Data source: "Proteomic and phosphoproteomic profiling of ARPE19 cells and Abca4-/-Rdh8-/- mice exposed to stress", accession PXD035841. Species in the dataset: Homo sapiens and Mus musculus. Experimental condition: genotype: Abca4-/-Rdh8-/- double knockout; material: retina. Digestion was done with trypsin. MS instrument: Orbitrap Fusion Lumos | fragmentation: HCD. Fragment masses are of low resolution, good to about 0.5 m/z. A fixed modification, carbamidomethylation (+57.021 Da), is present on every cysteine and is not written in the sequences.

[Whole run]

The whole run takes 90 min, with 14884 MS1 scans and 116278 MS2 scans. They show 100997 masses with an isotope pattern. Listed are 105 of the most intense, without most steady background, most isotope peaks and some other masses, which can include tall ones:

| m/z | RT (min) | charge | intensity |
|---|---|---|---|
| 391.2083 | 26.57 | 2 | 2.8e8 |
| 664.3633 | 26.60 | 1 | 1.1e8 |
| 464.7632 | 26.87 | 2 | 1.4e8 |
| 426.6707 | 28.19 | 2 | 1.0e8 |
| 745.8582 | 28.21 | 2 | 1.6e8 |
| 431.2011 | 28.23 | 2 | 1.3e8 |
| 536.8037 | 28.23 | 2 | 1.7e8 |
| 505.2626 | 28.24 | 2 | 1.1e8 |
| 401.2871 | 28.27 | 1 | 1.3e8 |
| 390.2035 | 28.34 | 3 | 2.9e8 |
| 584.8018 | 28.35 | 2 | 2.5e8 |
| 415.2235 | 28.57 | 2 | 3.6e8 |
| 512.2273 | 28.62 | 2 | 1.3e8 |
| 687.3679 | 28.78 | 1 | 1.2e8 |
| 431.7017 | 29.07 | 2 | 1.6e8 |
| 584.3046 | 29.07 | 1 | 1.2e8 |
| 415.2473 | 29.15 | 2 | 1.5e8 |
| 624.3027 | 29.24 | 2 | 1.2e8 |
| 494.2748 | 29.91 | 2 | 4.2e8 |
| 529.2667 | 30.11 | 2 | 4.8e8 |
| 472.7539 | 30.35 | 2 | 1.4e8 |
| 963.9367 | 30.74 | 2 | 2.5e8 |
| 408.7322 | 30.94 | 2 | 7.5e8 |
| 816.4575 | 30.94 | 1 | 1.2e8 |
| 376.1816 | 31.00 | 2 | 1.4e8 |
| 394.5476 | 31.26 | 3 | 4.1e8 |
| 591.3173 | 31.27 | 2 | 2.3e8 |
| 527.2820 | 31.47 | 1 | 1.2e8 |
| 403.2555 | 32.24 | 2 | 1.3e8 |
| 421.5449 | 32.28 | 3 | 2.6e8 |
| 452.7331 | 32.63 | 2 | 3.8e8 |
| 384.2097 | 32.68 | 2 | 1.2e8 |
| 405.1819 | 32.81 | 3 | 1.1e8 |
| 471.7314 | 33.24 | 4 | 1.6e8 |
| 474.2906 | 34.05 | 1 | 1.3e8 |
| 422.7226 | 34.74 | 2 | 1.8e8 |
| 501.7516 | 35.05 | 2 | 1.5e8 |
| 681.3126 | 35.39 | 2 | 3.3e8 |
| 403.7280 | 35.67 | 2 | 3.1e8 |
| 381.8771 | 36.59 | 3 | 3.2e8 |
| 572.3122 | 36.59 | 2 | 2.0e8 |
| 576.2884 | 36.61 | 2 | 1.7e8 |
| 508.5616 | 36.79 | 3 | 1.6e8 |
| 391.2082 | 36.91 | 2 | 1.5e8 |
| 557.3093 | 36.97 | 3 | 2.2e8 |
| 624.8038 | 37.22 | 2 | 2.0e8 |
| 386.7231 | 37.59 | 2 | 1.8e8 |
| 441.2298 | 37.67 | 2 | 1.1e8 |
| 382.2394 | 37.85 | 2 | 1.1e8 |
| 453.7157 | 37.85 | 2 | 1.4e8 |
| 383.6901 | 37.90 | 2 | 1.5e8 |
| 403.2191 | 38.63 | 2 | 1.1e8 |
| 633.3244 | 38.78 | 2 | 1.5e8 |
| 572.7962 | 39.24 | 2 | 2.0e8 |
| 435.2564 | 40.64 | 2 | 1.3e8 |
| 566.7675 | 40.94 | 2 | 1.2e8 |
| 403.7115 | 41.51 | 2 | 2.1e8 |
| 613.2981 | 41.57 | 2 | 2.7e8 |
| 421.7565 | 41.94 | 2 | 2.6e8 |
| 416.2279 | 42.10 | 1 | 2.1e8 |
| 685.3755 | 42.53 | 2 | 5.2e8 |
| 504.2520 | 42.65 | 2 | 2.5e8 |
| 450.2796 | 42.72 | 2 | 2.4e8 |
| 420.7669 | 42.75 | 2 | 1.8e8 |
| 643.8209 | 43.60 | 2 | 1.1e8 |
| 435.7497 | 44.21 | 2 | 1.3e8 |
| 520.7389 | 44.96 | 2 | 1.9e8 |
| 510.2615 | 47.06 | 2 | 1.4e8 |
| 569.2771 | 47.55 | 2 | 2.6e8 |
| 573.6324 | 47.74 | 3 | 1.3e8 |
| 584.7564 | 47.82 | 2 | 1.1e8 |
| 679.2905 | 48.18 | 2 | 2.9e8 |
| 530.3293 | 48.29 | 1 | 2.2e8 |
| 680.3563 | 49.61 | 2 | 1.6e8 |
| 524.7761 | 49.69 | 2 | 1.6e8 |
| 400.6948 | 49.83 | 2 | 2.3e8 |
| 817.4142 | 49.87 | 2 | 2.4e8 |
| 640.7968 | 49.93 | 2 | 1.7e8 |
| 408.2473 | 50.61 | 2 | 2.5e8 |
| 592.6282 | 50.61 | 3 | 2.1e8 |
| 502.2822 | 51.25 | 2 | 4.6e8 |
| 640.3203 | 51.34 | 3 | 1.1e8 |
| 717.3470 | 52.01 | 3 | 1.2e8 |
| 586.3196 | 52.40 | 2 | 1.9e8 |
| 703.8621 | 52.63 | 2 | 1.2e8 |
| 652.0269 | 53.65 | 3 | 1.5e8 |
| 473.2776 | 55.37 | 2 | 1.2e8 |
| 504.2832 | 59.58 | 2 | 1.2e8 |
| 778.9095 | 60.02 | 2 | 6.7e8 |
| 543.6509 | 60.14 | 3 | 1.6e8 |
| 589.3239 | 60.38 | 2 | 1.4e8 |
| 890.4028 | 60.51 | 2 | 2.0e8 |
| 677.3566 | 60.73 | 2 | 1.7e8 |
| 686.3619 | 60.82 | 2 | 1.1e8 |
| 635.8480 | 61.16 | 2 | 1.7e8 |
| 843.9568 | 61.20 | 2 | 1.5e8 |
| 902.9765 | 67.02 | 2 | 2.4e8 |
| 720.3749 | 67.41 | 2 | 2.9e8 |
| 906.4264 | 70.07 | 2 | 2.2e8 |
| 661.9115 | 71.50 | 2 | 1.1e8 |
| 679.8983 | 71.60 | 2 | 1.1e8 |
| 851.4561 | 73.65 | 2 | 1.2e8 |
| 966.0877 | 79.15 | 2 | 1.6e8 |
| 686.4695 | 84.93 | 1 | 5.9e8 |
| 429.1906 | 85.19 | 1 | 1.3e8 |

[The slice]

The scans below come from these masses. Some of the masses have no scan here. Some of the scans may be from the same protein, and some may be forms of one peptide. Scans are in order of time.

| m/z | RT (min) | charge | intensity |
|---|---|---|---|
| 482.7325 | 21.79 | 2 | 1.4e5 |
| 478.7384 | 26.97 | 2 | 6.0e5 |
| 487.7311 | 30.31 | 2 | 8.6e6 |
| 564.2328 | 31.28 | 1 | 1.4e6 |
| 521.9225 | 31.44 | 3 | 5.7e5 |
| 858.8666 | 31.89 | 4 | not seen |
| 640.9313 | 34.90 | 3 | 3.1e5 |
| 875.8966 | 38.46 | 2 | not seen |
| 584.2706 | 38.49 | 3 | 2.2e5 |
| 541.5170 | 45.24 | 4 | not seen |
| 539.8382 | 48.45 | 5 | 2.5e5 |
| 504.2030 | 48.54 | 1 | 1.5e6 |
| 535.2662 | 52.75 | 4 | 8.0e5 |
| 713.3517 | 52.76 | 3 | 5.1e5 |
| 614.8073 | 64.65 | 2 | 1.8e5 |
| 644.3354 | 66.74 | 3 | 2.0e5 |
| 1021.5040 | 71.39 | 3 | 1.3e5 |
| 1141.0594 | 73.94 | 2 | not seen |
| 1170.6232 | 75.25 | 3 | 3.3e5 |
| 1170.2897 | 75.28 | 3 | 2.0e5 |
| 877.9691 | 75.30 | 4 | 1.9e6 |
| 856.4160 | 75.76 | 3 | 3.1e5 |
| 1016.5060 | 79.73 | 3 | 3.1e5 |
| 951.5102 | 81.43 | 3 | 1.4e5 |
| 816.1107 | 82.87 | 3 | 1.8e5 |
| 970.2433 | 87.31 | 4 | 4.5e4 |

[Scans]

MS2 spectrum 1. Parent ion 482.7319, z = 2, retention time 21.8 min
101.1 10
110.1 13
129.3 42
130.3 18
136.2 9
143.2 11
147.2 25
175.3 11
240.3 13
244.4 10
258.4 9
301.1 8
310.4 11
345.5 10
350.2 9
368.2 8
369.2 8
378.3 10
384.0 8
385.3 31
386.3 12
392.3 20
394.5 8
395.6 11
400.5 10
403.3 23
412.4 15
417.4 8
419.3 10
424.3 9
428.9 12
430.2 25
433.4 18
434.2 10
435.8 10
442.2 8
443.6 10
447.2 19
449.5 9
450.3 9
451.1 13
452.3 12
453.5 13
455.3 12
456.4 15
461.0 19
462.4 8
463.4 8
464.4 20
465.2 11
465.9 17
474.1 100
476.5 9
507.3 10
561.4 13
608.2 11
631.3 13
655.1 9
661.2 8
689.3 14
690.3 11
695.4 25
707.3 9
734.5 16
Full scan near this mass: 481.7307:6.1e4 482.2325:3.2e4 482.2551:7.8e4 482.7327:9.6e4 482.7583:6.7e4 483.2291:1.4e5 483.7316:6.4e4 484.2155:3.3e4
Best hit: KEEMHYK (confidence 0.85)
From: mRNA (2'-O-methyladenosine-N(6)-)-methyltransferase (Pcif1, P59114)
Annotation:
mz,ion
147.2,y1
310.4,y2
447.2,y3
707.3,y5
129.3,y1-H2O
430.2,y3-NH3
369.2,b3-H2O
101.1,a1
474.1,p-H2O++
110.1,imm H
136.2,imm Y

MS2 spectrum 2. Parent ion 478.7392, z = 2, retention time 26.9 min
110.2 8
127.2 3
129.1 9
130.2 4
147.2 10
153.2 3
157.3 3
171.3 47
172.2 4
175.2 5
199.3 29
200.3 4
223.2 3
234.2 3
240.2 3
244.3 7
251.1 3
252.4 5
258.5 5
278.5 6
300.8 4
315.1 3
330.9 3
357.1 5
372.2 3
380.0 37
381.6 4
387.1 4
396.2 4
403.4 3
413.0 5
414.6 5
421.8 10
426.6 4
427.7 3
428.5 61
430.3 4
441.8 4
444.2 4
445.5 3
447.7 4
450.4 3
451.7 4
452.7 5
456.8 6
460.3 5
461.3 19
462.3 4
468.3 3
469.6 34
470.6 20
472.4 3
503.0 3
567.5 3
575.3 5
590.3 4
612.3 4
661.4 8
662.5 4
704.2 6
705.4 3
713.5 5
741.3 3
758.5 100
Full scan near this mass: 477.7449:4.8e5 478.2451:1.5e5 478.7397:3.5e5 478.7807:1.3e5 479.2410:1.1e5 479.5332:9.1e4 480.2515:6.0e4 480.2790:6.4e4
Best hit: TPPAEGQEK (confidence 0.99)
From: Translin-associated protein X (Tsnax, Q9QZE7)
Annotation:
mz,ion
147.2,y1
461.3,y4
590.3,y5
661.4,y6
758.5,y7
380.0,y7++
428.5,y8++
199.3,b2
129.1,y1-H2O
171.3,a2
469.6,p-H2O++
462.3,y4 isotope
662.5,y6 isotope

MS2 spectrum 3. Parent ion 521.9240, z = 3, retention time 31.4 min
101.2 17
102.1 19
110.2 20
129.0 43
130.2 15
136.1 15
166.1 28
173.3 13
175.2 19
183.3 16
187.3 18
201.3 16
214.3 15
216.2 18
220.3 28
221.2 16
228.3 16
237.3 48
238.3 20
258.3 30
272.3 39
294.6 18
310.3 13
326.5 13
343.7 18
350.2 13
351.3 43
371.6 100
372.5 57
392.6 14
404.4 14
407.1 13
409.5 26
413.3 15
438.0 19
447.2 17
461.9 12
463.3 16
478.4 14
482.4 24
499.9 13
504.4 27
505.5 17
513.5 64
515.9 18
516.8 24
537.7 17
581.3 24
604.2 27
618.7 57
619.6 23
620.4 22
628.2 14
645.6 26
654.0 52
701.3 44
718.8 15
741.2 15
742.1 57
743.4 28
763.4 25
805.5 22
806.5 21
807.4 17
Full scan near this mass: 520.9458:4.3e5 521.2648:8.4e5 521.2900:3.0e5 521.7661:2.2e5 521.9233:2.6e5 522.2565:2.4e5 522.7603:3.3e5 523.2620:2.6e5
Best hit: GAEAGSQAEGSPLHPR (confidence 0.99)
From: Zinc finger protein castor homolog 1 (Casz1, Q9CWL2)
Annotation:
mz,ion
175.2,y1
272.3,y2
409.5,y3
763.4,y7
447.2,y8++
482.4,y9++
618.7,y12++
654.0,y13++
718.8,y14++
129.0,b2
258.3,b3
504.4,y4-H2O
101.2,a2
110.2,imm H

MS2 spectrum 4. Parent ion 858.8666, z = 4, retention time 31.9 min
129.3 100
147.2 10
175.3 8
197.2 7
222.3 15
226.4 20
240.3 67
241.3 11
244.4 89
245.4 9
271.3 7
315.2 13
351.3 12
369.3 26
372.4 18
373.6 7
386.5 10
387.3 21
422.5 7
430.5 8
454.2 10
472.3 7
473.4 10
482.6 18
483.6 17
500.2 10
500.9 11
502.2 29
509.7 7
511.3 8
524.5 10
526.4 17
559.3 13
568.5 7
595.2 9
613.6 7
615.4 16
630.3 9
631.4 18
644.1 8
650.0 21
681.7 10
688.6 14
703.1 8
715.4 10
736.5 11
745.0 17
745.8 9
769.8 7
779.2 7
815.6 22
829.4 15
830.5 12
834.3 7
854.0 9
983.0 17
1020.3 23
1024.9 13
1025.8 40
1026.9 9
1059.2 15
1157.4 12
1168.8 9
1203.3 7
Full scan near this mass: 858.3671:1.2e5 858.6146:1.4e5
Best hit: EKSVGDEEDVPMICGGMGNAPVGMM[+15.9949]SSEYDPK (confidence 0.25); else EKSVGDEEDVPMICGGMGNAPVGM[+15.9949]MSSEYDPK (confidence 0.20); else DTNPEDGVVISEHGEDEMDMESEKEEEKPK (confidence 0.05)
From: Transcription factor HIVEP2 (Hivep2, Q3UHF7), if the peptide is right
Annotation for the first candidate:
mz,ion
147.2,y1
244.4,y2
630.3,y11++
1059.2,y20++
715.4,b13++
129.3,b2++ or y1-H2O

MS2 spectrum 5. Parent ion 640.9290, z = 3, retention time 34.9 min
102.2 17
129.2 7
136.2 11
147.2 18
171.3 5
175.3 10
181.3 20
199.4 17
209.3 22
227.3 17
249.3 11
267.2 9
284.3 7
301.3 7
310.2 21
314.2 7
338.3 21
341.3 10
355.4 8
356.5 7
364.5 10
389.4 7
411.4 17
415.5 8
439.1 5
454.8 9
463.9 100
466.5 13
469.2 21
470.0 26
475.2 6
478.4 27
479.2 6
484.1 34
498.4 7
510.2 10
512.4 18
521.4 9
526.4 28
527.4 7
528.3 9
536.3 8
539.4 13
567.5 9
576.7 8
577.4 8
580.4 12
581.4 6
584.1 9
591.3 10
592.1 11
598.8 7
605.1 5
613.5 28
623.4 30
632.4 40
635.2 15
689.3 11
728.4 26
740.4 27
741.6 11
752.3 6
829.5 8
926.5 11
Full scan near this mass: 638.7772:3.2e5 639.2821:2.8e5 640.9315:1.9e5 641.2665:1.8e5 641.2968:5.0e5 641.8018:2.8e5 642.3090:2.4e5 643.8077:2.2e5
Best hit: EHYHCLDPECNYQR (confidence 0.99)
From: Zinc finger protein castor homolog 1 (Casz1, Q9CWL2)
Annotation:
mz,ion
175.3,y1
466.5,y3
580.4,y4
740.4,y5
484.1,y7++
267.2,b2
284.3,b4++
364.5,b5++
478.4,b7++
591.3,b9++
728.4,b11++
249.3,b2-H2O
469.2,b7-H2O++
102.2,a1
635.2,p-H2O+++
136.2,imm Y
581.4,y4 isotope
741.6,y5 isotope

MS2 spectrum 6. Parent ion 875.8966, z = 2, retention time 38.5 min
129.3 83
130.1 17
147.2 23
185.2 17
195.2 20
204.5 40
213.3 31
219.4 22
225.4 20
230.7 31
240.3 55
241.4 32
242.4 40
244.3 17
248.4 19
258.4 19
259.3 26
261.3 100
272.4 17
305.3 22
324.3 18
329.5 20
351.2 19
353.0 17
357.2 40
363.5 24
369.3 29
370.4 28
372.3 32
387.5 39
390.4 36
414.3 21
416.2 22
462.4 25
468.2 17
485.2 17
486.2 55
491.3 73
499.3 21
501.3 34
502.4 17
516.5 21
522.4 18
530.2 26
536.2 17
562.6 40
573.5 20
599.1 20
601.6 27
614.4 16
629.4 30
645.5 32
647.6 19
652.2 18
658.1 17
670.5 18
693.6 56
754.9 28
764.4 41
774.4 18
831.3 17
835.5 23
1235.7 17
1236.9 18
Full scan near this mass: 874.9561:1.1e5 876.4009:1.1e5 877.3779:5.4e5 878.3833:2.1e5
Best hit: KEEEEEAAAAMATEGGK (confidence 0.99)
From: Trans-acting transcription factor 4 (Sp4, A0A1Y7VJR5)
Annotation:
mz,ion
147.2,y1
204.5,y2
261.3,y3
390.4,y4
491.3,y5
562.6,y6
693.6,y7
764.4,y8
835.5,y9
1235.7,y13
258.4,b2
387.5,b3
516.5,b4
645.5,b5
774.4,b6
530.2,b10++
129.3,y1-H2O
240.3,b2-H2O
369.3,b3-H2O
499.3,b4-NH3

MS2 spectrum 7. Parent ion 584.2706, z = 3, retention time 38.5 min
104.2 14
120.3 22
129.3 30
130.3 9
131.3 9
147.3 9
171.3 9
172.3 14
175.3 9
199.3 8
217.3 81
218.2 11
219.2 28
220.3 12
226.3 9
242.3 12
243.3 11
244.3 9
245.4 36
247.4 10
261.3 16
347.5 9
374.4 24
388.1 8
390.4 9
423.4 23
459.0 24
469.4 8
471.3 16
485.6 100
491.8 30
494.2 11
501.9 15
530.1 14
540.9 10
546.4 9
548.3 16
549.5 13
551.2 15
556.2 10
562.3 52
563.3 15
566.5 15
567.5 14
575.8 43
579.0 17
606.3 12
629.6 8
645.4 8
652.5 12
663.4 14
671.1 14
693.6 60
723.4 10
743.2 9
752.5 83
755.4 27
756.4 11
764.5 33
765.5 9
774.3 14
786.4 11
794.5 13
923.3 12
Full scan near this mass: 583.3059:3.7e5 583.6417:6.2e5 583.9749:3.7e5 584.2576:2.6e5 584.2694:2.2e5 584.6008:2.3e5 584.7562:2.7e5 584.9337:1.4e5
Same neutral mass as scan 6, in a different charge state and at about the same time. Recurring here: scan 6's b5, b10++, y1, y3, y4, y6, y7 and y8.
Best hit: KEEEEEAAAAMATEGGK (confidence 0.90)
From: Trans-acting transcription factor 4 (Sp4, A0A1Y7VJR5)
Annotation:
mz,ion
147.3,y1
261.3,y3
390.4,y4
562.3,y6
693.6,y7
347.5,y7++
764.5,y8
645.4,b5
388.1,b6++
423.4,b7++
459.0,b8++
494.2,b9++
530.1,b10++
485.6,b9-H2O++
774.3,b6 or b15++
104.2,imm M
563.3,y6 isotope
765.5,y8 isotope

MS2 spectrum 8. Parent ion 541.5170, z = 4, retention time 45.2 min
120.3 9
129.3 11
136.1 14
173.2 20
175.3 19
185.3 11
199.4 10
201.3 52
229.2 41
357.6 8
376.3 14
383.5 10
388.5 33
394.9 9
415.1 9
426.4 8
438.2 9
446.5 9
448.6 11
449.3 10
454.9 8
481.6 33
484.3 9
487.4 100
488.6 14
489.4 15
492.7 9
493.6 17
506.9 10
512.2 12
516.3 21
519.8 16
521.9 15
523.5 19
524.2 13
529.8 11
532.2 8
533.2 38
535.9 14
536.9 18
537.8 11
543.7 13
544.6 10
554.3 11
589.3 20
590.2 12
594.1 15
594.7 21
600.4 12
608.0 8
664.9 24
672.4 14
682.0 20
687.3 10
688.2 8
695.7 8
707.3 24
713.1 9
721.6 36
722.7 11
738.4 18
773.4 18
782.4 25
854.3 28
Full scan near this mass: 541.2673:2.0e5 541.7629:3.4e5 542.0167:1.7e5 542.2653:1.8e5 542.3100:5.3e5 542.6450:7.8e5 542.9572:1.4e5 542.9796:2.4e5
Best hit: AESHCLDHINPSNSLVNVR via the M+1 peak (confidence 0.95)
From: Zinc finger protein castor homolog 1 (Casz1, Q9CWL2)
Annotation:
mz,ion
175.3,y1
388.5,y3
487.4,y4
600.4,y5
493.6,y9++
201.3,b2
589.3,b10++
738.4,b13++
173.2,a2

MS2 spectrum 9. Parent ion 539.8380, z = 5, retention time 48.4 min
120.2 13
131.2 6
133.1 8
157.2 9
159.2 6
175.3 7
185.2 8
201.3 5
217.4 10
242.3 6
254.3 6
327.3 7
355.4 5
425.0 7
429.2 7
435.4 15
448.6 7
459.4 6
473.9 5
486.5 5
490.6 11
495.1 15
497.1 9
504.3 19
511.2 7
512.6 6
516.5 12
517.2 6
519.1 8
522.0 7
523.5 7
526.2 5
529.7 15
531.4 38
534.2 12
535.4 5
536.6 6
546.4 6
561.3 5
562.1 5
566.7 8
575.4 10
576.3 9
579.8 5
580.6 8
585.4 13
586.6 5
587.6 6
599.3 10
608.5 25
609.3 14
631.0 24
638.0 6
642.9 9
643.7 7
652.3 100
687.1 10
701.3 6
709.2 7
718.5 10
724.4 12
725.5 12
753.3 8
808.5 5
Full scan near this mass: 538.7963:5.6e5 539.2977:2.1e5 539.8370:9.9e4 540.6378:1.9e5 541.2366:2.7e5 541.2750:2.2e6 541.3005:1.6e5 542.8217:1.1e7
Best hit: ASLSCHFADCPFSGTSTHFHCLR (confidence 0.99)
From: Zinc finger protein castor homolog 1 (Casz1, Q9CWL2)
Annotation:
mz,ion
175.3,y1
585.4,y4
608.5,y10++
652.3,y11++
516.5,y13+++
159.2,b2
519.1,b5
495.1,b9++
575.4,b10++
157.2,y1-H2O
642.9,y11-H2O++
435.4,y6++ or y11+++
120.2,imm F
586.6,y4 isotope

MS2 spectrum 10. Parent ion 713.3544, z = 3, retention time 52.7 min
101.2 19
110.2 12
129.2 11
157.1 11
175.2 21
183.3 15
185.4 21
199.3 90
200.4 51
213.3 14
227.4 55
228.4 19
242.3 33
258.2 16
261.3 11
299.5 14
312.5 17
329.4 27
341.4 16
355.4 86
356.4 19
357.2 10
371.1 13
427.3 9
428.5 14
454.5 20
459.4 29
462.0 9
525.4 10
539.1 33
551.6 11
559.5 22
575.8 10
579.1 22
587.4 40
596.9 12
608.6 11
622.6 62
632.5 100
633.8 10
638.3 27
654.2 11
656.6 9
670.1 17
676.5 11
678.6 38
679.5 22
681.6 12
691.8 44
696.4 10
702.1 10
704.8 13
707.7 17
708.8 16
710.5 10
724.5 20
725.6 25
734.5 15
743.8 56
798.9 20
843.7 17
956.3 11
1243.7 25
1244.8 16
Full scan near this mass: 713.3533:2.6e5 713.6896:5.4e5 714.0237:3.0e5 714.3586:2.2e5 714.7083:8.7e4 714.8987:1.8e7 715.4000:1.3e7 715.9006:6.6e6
Best hit: ILQVAQELSGEDMHQFHR (confidence 0.99)
From: Translin-associated protein X (Tsnax, Q9QZE7)
Annotation:
mz,ion
175.2,y1
459.4,y3
587.4,y4
724.5,y5
428.5,y6++
579.1,y9++
1243.7,y10
622.6,y10++
678.6,y11++
743.8,y12++
638.3,y16+++
227.4,b2
355.4,b3
454.5,b4
525.4,b5
734.5,y12-H2O++
199.3,a2
110.2,imm H
356.4,b3 isotope
1244.8,y10 isotope

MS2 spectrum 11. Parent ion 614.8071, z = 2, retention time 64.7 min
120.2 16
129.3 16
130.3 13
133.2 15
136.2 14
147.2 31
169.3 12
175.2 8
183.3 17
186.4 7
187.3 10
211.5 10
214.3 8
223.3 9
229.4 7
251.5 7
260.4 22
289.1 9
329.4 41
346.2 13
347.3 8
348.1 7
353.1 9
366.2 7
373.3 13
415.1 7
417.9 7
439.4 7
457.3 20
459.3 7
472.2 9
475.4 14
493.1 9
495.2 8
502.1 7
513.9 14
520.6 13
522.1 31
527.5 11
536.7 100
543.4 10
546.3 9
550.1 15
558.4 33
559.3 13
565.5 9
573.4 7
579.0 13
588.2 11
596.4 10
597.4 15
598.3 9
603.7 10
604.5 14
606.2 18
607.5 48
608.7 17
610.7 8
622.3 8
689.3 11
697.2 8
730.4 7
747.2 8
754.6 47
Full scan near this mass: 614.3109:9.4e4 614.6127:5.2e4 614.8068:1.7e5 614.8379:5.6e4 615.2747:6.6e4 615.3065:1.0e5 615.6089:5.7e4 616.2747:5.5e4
Best hit: EGCQFSFLLK (confidence 0.99)
From: Zinc finger protein castor homolog 1 (Casz1, Q9CWL2)
Annotation:
mz,ion
147.2,y1
260.4,y2
373.3,y3
520.6,y4
607.5,y5
754.6,y6
522.1,y8++
187.3,b2
475.4,b4
622.3,b5
169.3,b2-H2O
329.4,b3-H2O
457.3,b4-H2O
606.2,p-H2O++
120.2,imm F
608.7,y5 isotope

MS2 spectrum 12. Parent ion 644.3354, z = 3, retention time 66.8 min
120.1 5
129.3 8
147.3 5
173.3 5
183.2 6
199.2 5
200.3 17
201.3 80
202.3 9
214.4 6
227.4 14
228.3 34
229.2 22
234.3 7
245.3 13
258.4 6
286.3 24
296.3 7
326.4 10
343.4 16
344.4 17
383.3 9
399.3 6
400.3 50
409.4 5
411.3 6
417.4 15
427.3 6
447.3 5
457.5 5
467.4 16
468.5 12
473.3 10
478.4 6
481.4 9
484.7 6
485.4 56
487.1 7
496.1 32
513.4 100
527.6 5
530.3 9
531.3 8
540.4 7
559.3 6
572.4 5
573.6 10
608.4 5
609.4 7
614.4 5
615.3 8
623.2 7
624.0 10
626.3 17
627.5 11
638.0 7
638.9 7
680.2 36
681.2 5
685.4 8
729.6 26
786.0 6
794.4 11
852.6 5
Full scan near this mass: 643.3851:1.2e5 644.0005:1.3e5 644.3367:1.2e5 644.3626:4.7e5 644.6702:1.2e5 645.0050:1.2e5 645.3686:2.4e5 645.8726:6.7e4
Best hit: DLDEVLQTHSVFVNVSK via the M+1 peak (confidence 0.80); else DLDEVLQ[+0.9840]THSVFVNVSK (confidence 0.05)
From: Ribosome maturation protein SBDS (Sbds, P70122)
Annotation for the first candidate:
mz,ion
147.3,y1
234.3,y2
447.3,y4
559.3,y10++
680.2,y12++
729.6,y13++
794.4,y14++
473.3,b4
572.4,b5
685.4,b6
326.4,b3-H2O
201.3,a2
120.1,imm F

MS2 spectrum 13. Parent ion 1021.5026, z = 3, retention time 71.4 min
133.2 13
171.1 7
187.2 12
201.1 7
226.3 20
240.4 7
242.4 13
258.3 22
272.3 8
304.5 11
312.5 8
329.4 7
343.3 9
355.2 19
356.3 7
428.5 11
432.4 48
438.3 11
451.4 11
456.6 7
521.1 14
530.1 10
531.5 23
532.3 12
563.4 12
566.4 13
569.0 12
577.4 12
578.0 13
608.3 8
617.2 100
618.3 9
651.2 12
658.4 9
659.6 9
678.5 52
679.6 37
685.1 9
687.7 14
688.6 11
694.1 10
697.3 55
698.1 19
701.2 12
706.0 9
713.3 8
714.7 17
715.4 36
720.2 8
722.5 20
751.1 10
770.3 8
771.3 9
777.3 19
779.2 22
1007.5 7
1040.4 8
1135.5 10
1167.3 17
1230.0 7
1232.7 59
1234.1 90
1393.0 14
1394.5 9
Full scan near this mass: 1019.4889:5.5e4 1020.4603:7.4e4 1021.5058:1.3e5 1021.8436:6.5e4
Best hit: LSHLDYDITLQEAGLCPQETVFVQER via the M+1 peak (confidence 0.75); else LSHLDYDITLQ[+0.9840]EAGLCPQETVFVQER (confidence 0.15)
The 1 Da shift has two readings: isotope or deamidation.
From: UBX domain-containing protein 7 (Ubxn7, Q6P5G6)
Annotation for the first candidate:
mz,ion
432.4,y3
531.5,y4
678.5,y5
777.3,y6
1007.5,y8
1135.5,y9
1232.7,y10
617.2,y10++
1393.0,y11
697.3,y11++
1167.3,y20++
201.1,b2
451.4,b4
226.3,b4++
566.4,b5
530.1,b9++
779.2,b14++

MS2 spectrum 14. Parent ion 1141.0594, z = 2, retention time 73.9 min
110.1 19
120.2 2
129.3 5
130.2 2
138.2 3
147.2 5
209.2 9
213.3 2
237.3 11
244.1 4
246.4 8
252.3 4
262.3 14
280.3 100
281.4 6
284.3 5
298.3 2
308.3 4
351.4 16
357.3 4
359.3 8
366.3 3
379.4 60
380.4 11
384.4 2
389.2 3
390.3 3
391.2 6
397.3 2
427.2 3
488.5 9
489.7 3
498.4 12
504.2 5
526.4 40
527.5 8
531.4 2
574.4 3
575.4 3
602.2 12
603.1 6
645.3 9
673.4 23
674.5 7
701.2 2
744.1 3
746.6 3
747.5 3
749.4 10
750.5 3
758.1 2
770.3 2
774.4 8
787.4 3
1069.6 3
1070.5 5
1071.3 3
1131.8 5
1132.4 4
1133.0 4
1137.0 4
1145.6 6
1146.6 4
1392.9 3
Best hit: AAHVFFTDSCPDALFNELVK (confidence 0.99)
From: Syntaxin-binding protein 1 (Stxbp1, O08599)
Annotation:
mz,ion
147.2,y1
246.4,y2
359.3,y3
488.5,y4
602.2,y5
749.4,y6
1145.6,y10
1392.9,y12
280.3,b3
379.4,b4
526.4,b5
673.4,b6
774.4,b7
129.3,y1-H2O
262.3,b3-H2O
252.3,a3
351.4,a4
498.4,a5
645.3,a6
110.1,imm H
120.2,imm F
380.4,b4 isotope
489.7,y4 isotope
527.5,b5 isotope
603.1,y5 isotope
674.5,b6 isotope
750.5,y6 isotope
1146.6,y10 isotope

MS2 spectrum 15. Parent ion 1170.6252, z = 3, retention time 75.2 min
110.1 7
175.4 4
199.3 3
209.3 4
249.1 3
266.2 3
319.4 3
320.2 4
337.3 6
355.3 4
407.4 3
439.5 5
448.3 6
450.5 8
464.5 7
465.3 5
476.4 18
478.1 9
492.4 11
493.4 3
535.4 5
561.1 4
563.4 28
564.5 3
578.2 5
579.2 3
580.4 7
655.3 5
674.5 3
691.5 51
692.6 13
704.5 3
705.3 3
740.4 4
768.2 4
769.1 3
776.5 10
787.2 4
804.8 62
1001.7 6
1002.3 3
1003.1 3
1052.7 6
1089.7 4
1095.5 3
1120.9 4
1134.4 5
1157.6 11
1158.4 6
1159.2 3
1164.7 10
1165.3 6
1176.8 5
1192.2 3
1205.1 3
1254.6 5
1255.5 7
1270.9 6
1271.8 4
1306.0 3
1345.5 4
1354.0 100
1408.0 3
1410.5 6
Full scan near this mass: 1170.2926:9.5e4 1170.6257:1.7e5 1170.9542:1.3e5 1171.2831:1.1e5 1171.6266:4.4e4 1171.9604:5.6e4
Best hit: LIQHAQIPPEDSEIITNMAHLGVPIVTDSTLR via the M+1 peak (confidence 0.65); else LIQHAQIPPEDSEIITN[+0.9840]MAHLGVPIVTDSTLR (confidence 0.20)
The 1 Da shift has two readings: isotope or deamidation.
From: Syntaxin-binding protein 1 (Stxbp1, O08599)
Annotation for the first candidate:
mz,ion
175.4,y1
476.4,y4
1001.7,y9
1157.6,y11
1270.9,y12
1408.0,y13
1134.4,y21++
355.3,b3
492.4,b4
563.4,b5
691.5,b6
804.8,b7
1176.8,b21++
209.3,b2-H2O
199.3,a2
776.5,a7
1164.7,p-H2O+++
110.1,imm H
493.4,b4 isotope
1158.4,y11 isotope
1271.8,y12 isotope

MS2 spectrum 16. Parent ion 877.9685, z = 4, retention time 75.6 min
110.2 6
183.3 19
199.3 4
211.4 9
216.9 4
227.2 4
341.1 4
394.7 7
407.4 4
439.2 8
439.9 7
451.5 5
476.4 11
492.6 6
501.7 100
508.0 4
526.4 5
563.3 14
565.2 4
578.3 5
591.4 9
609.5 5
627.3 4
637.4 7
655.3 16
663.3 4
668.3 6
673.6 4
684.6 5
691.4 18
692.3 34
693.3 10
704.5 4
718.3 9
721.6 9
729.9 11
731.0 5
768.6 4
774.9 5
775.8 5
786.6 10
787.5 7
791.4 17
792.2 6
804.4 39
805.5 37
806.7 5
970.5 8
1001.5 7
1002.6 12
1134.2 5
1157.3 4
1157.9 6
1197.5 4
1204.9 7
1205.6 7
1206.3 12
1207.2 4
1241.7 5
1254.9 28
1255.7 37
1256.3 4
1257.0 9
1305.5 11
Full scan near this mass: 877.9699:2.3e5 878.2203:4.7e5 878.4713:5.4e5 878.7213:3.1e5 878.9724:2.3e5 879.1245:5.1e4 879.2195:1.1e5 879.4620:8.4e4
Best hit: LIQHAQIPPEDSEIITNMAHLGVPIVTDSTLR (confidence 0.99)
From: Syntaxin-binding protein 1 (Stxbp1, O08599)
Annotation:
mz,ion
476.4,y4
591.4,y5
692.3,y6
791.4,y7
1001.5,y9
501.7,y9++
704.5,y13++
1134.2,y21++
1255.7,y23++
227.2,b2
563.3,b5
691.4,b6
804.4,b7
729.9,b13++
786.6,b14++
1254.9,b23++
693.3,y6 isotope
792.2,y7 isotope

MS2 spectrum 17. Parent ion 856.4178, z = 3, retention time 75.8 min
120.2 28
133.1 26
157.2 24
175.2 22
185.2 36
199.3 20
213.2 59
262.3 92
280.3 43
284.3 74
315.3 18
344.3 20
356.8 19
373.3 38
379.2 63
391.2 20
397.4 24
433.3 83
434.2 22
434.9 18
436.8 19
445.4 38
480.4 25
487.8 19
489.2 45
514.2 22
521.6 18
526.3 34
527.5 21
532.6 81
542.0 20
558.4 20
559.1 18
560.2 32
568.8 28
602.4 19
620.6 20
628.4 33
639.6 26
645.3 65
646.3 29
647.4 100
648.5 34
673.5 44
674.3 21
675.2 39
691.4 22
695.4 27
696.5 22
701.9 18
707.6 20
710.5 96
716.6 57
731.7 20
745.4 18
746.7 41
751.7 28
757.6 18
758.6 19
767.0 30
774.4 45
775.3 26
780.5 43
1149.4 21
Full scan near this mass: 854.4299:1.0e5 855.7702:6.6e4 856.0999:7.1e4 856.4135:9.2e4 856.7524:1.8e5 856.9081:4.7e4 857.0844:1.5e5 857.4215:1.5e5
Against scan 14, the neutral mass is about 286.13 Da heavier. Shared peaks include scan 14's b3, b4, b5 and b6. Shifted by that mass: scan 14's y1 to 433.3 (y3 here), y2 to 532.6 (y4 here), y3 to 645.3 (y5 here).
Best hit: AAHVFFTDSCPDALFNELVK[+43.0058]SR (confidence 0.90)
From: Syntaxin-binding protein 1 (Stxbp1, O08599)
Annotation:
mz,ion
175.2,y1
262.3,y2
433.3,y3
532.6,y4
645.3,y5
716.6,y12++
280.3,b3
379.2,b4
526.3,b5
673.5,b6
445.4,b8++
568.8,b10++
675.2,b12++
710.5,b13++
767.0,b14++
157.2,y1-H2O
707.6,y12-H2O++
774.4,y6 or b7
120.2,imm F
434.2,y3 isotope
646.3,y5 isotope
674.3,b6 isotope

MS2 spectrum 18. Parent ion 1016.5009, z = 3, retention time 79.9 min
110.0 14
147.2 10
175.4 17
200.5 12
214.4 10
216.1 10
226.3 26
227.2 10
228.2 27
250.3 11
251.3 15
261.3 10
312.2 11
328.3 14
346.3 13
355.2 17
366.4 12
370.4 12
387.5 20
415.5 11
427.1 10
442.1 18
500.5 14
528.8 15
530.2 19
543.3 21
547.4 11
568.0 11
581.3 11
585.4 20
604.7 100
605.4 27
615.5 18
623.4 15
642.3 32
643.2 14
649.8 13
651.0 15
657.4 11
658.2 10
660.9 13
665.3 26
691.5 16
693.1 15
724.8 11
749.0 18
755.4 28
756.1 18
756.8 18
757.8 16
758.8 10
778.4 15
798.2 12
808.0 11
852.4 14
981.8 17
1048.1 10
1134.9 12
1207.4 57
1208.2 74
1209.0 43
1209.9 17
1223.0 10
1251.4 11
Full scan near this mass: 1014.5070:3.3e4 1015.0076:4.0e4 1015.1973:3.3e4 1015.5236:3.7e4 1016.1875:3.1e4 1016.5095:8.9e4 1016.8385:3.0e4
Best hit: HLDYLIQATNETN[+0.9840]VNIPQMADTLFER (confidence 0.40); else HLDYLIQATNETNVN[+0.9840]IPQMADTLFER (confidence 0.20); else HLDYLIQATNETNVNIPQMADTLFER via the M+1 peak (confidence 0.15); else HLDYLIQATNETNVNIPQ[+0.9840]MADTLFER (confidence 0.05)
From: Clathrin coat assembly protein AP180 (Snap91, Q61548), if the peptide is right
Annotation for the first candidate:
mz,ion
226.3,y3++
665.3,y5
1207.4,y10
604.7,y10++
660.9,y11++
642.3,b5
755.4,b6
585.4,b10++
649.8,b11++
1134.9,b20++
749.0,b13-H2O++
110.0,imm H
643.2,b5 isotope

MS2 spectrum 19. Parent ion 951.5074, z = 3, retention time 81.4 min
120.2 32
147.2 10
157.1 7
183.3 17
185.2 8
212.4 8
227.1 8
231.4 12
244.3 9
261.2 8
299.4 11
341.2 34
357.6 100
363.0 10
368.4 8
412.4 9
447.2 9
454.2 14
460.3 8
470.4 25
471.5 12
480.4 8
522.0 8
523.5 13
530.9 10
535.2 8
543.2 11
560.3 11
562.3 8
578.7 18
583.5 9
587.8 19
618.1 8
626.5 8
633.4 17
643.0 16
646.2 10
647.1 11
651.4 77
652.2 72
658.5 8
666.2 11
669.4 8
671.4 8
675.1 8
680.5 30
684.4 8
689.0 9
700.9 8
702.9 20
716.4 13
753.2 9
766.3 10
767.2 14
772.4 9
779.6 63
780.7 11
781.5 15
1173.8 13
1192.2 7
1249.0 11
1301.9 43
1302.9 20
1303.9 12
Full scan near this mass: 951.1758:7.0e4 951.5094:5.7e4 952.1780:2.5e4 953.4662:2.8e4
Best hit: IANLMHVPPSLFTEPNEISQYLPIK via the M+1 peak (confidence 0.85)
From: TIP41-like protein (Tiprl, Q8BH58)
Annotation:
mz,ion
147.2,y1
357.6,y3
470.4,y4
633.4,y5
1301.9,y11
651.4,y11++
716.4,y12++
185.2,b2
299.4,b3
412.4,b4
543.2,b5
680.5,b6
779.6,b7
530.9,b10++
1173.8,b11
587.8,b11++
522.0,b10-H2O++
157.1,a2
120.2,imm F
780.7,b7 isotope
1302.9,y11 isotope

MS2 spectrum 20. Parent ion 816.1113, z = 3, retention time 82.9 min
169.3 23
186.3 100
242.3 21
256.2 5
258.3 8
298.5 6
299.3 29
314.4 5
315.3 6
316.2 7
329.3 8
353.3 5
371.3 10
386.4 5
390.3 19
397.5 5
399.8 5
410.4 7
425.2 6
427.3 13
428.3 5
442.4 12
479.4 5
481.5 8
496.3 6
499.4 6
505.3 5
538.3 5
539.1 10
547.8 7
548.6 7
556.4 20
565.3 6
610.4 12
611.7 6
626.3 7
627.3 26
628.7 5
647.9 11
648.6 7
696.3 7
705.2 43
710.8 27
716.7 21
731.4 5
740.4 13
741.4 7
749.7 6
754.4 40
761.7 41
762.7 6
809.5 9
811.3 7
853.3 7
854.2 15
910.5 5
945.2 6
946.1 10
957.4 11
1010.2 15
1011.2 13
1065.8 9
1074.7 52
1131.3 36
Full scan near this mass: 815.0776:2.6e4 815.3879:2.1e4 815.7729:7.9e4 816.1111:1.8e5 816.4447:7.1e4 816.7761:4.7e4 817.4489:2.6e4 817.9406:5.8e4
Best hit: GQIQEAIALIN[+0.9840]SLHPELLDTNR (confidence 0.70); else GQIQEAIALINSLHPELLDTNR via the M+1 peak (confidence 0.15)
The 1 Da shift has two readings: isotope or deamidation.
From: Glucose-induced degradation protein 8 homolog (Gid8, Q9D7M1)
Annotation for the first candidate:
mz,ion
390.3,y3
505.3,y4
731.4,y6
957.4,y8
479.4,y8++
547.8,y9++
647.9,y11++
705.2,y12++
761.7,y13++
854.2,y15++
946.1,y17++
1074.7,y19++
1131.3,y20++
186.3,b2
299.3,b3
427.3,b4
556.4,b5
627.3,b6
740.4,b7
809.5,y14-H2O++
1065.8,y19-H2O++
538.3,b5-H2O
610.4,b6-NH3
428.3,b4 isotope
741.4,b7 isotope

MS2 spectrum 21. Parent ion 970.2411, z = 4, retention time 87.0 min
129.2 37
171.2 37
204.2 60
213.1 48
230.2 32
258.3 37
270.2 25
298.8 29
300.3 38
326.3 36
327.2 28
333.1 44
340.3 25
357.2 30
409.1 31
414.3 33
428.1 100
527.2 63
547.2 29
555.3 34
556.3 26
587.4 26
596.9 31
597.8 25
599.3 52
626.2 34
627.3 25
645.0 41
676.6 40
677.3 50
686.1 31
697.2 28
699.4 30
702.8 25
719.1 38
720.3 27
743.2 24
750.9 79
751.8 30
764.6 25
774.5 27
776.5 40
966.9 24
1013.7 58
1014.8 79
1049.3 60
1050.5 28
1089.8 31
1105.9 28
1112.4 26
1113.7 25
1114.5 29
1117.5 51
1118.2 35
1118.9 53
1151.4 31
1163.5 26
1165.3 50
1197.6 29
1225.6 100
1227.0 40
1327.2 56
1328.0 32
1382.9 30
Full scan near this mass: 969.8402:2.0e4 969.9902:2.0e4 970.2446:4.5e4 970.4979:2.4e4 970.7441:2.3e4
Best hit: VAEQVGIDKGDIPDLTQAPSSLMETLEQHLNTLEGK via the M+1 peak (confidence 0.45); else VAEQVGIDKGDIPDLTQ[+0.9840]APSSLMETLEQHLNTLEGK (confidence 0.30)
The 1 Da shift has two readings: isotope or deamidation.
From: Clathrin coat assembly protein AP180 (Snap91, Q61548), if the peptide is right
Annotation for the first candidate:
mz,ion
204.2,y2
333.1,y3
547.2,y5
774.5,y7
1382.9,y12
676.6,y18+++
1049.3,y19++
1113.7,y20++
171.2,b2
300.3,b3
428.1,b4
527.2,b5
697.2,b7
1112.4,b11
1225.6,b12
1118.2,b22++
129.2,y1-H2O
1197.6,a12

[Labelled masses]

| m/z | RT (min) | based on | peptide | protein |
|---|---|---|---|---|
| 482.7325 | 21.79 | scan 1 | KEEMHYK | Pcif1 |
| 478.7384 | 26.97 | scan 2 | TPPAEGQEK | Tsnax |
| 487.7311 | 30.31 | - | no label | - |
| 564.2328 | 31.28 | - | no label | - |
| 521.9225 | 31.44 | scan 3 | GAEAGSQAEGSPLHPR | Casz1 |
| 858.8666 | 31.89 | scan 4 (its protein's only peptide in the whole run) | EKSVGDEEDVPMICGGMGNAPVGMM[+15.9949]SSEYDPK (only a guess) | Hivep2, if the peptide is right (rests on one peptide) |
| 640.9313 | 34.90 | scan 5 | EHYHCLDPECNYQR | Casz1 |
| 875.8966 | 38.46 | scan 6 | KEEEEEAAAAMATEGGK | Sp4 |
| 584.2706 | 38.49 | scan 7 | KEEEEEAAAAMATEGGK | Sp4 |
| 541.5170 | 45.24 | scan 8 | AESHCLDHINPSNSLVNVR via the M+1 peak | Casz1 |
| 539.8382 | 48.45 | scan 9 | ASLSCHFADCPFSGTSTHFHCLR | Casz1 |
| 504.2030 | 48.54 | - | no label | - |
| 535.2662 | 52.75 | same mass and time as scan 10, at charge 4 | ILQVAQELSGEDMHQFHR | Tsnax |
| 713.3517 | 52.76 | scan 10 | ILQVAQELSGEDMHQFHR | Tsnax |
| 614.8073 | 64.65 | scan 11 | EGCQFSFLLK | Casz1 |
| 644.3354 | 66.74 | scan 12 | DLDEVLQTHSVFVNVSK via the M+1 peak (modification uncertain) | Sbds |
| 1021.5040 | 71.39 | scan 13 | LSHLDYDITLQEAGLCPQETVFVQER via the M+1 peak (uncertain) | Ubxn7 |
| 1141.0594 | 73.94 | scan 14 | AAHVFFTDSCPDALFNELVK | Stxbp1 |
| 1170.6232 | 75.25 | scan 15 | LIQHAQIPPEDSEIITNMAHLGVPIVTDSTLR via the M+1 peak (uncertain) | Stxbp1 |
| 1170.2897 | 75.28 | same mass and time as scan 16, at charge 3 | LIQHAQIPPEDSEIITNMAHLGVPIVTDSTLR | Stxbp1 |
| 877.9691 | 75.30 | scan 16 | LIQHAQIPPEDSEIITNMAHLGVPIVTDSTLR | Stxbp1 |
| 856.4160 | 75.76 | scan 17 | AAHVFFTDSCPDALFNELVK[+43.0058]SR | Stxbp1 |
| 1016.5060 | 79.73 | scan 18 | HLDYLIQATNETN[+0.9840]VNIPQMADTLFER (only a guess) | Snap91, if the peptide is right |
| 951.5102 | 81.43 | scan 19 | IANLMHVPPSLFTEPNEISQYLPIK via the M+1 peak | Tiprl |
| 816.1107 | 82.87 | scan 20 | GQIQEAIALIN[+0.9840]SLHPELLDTNR (uncertain) | Gid8 |
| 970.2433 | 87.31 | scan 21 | VAEQVGIDKGDIPDLTQAPSSLMETLEQHLNTLEGK via the M+1 peak (only a guess) | Snap91, if the peptide is right |

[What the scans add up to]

- Scans 2 and 10: 2 peptides of Translin-associated protein X (Tsnax, Q9QZE7). These scans cover residues 101-118 and 165-173 of its 290 residues.
- Scans 3, 5, 8, 9 and 11: 5 peptides of Zinc finger protein castor homolog 1 (Casz1, Q9CWL2). These scans cover residues 47-62, 487-500, 1199-1217, 1305-1314 and 1497-1519 of its 1761 residues.
- Scans 14, 15, 16 and 17: 3 peptides of Syntaxin-binding protein 1 (Stxbp1, O08599). These scans cover residues 101-122 and 426-457 of its 594 residues.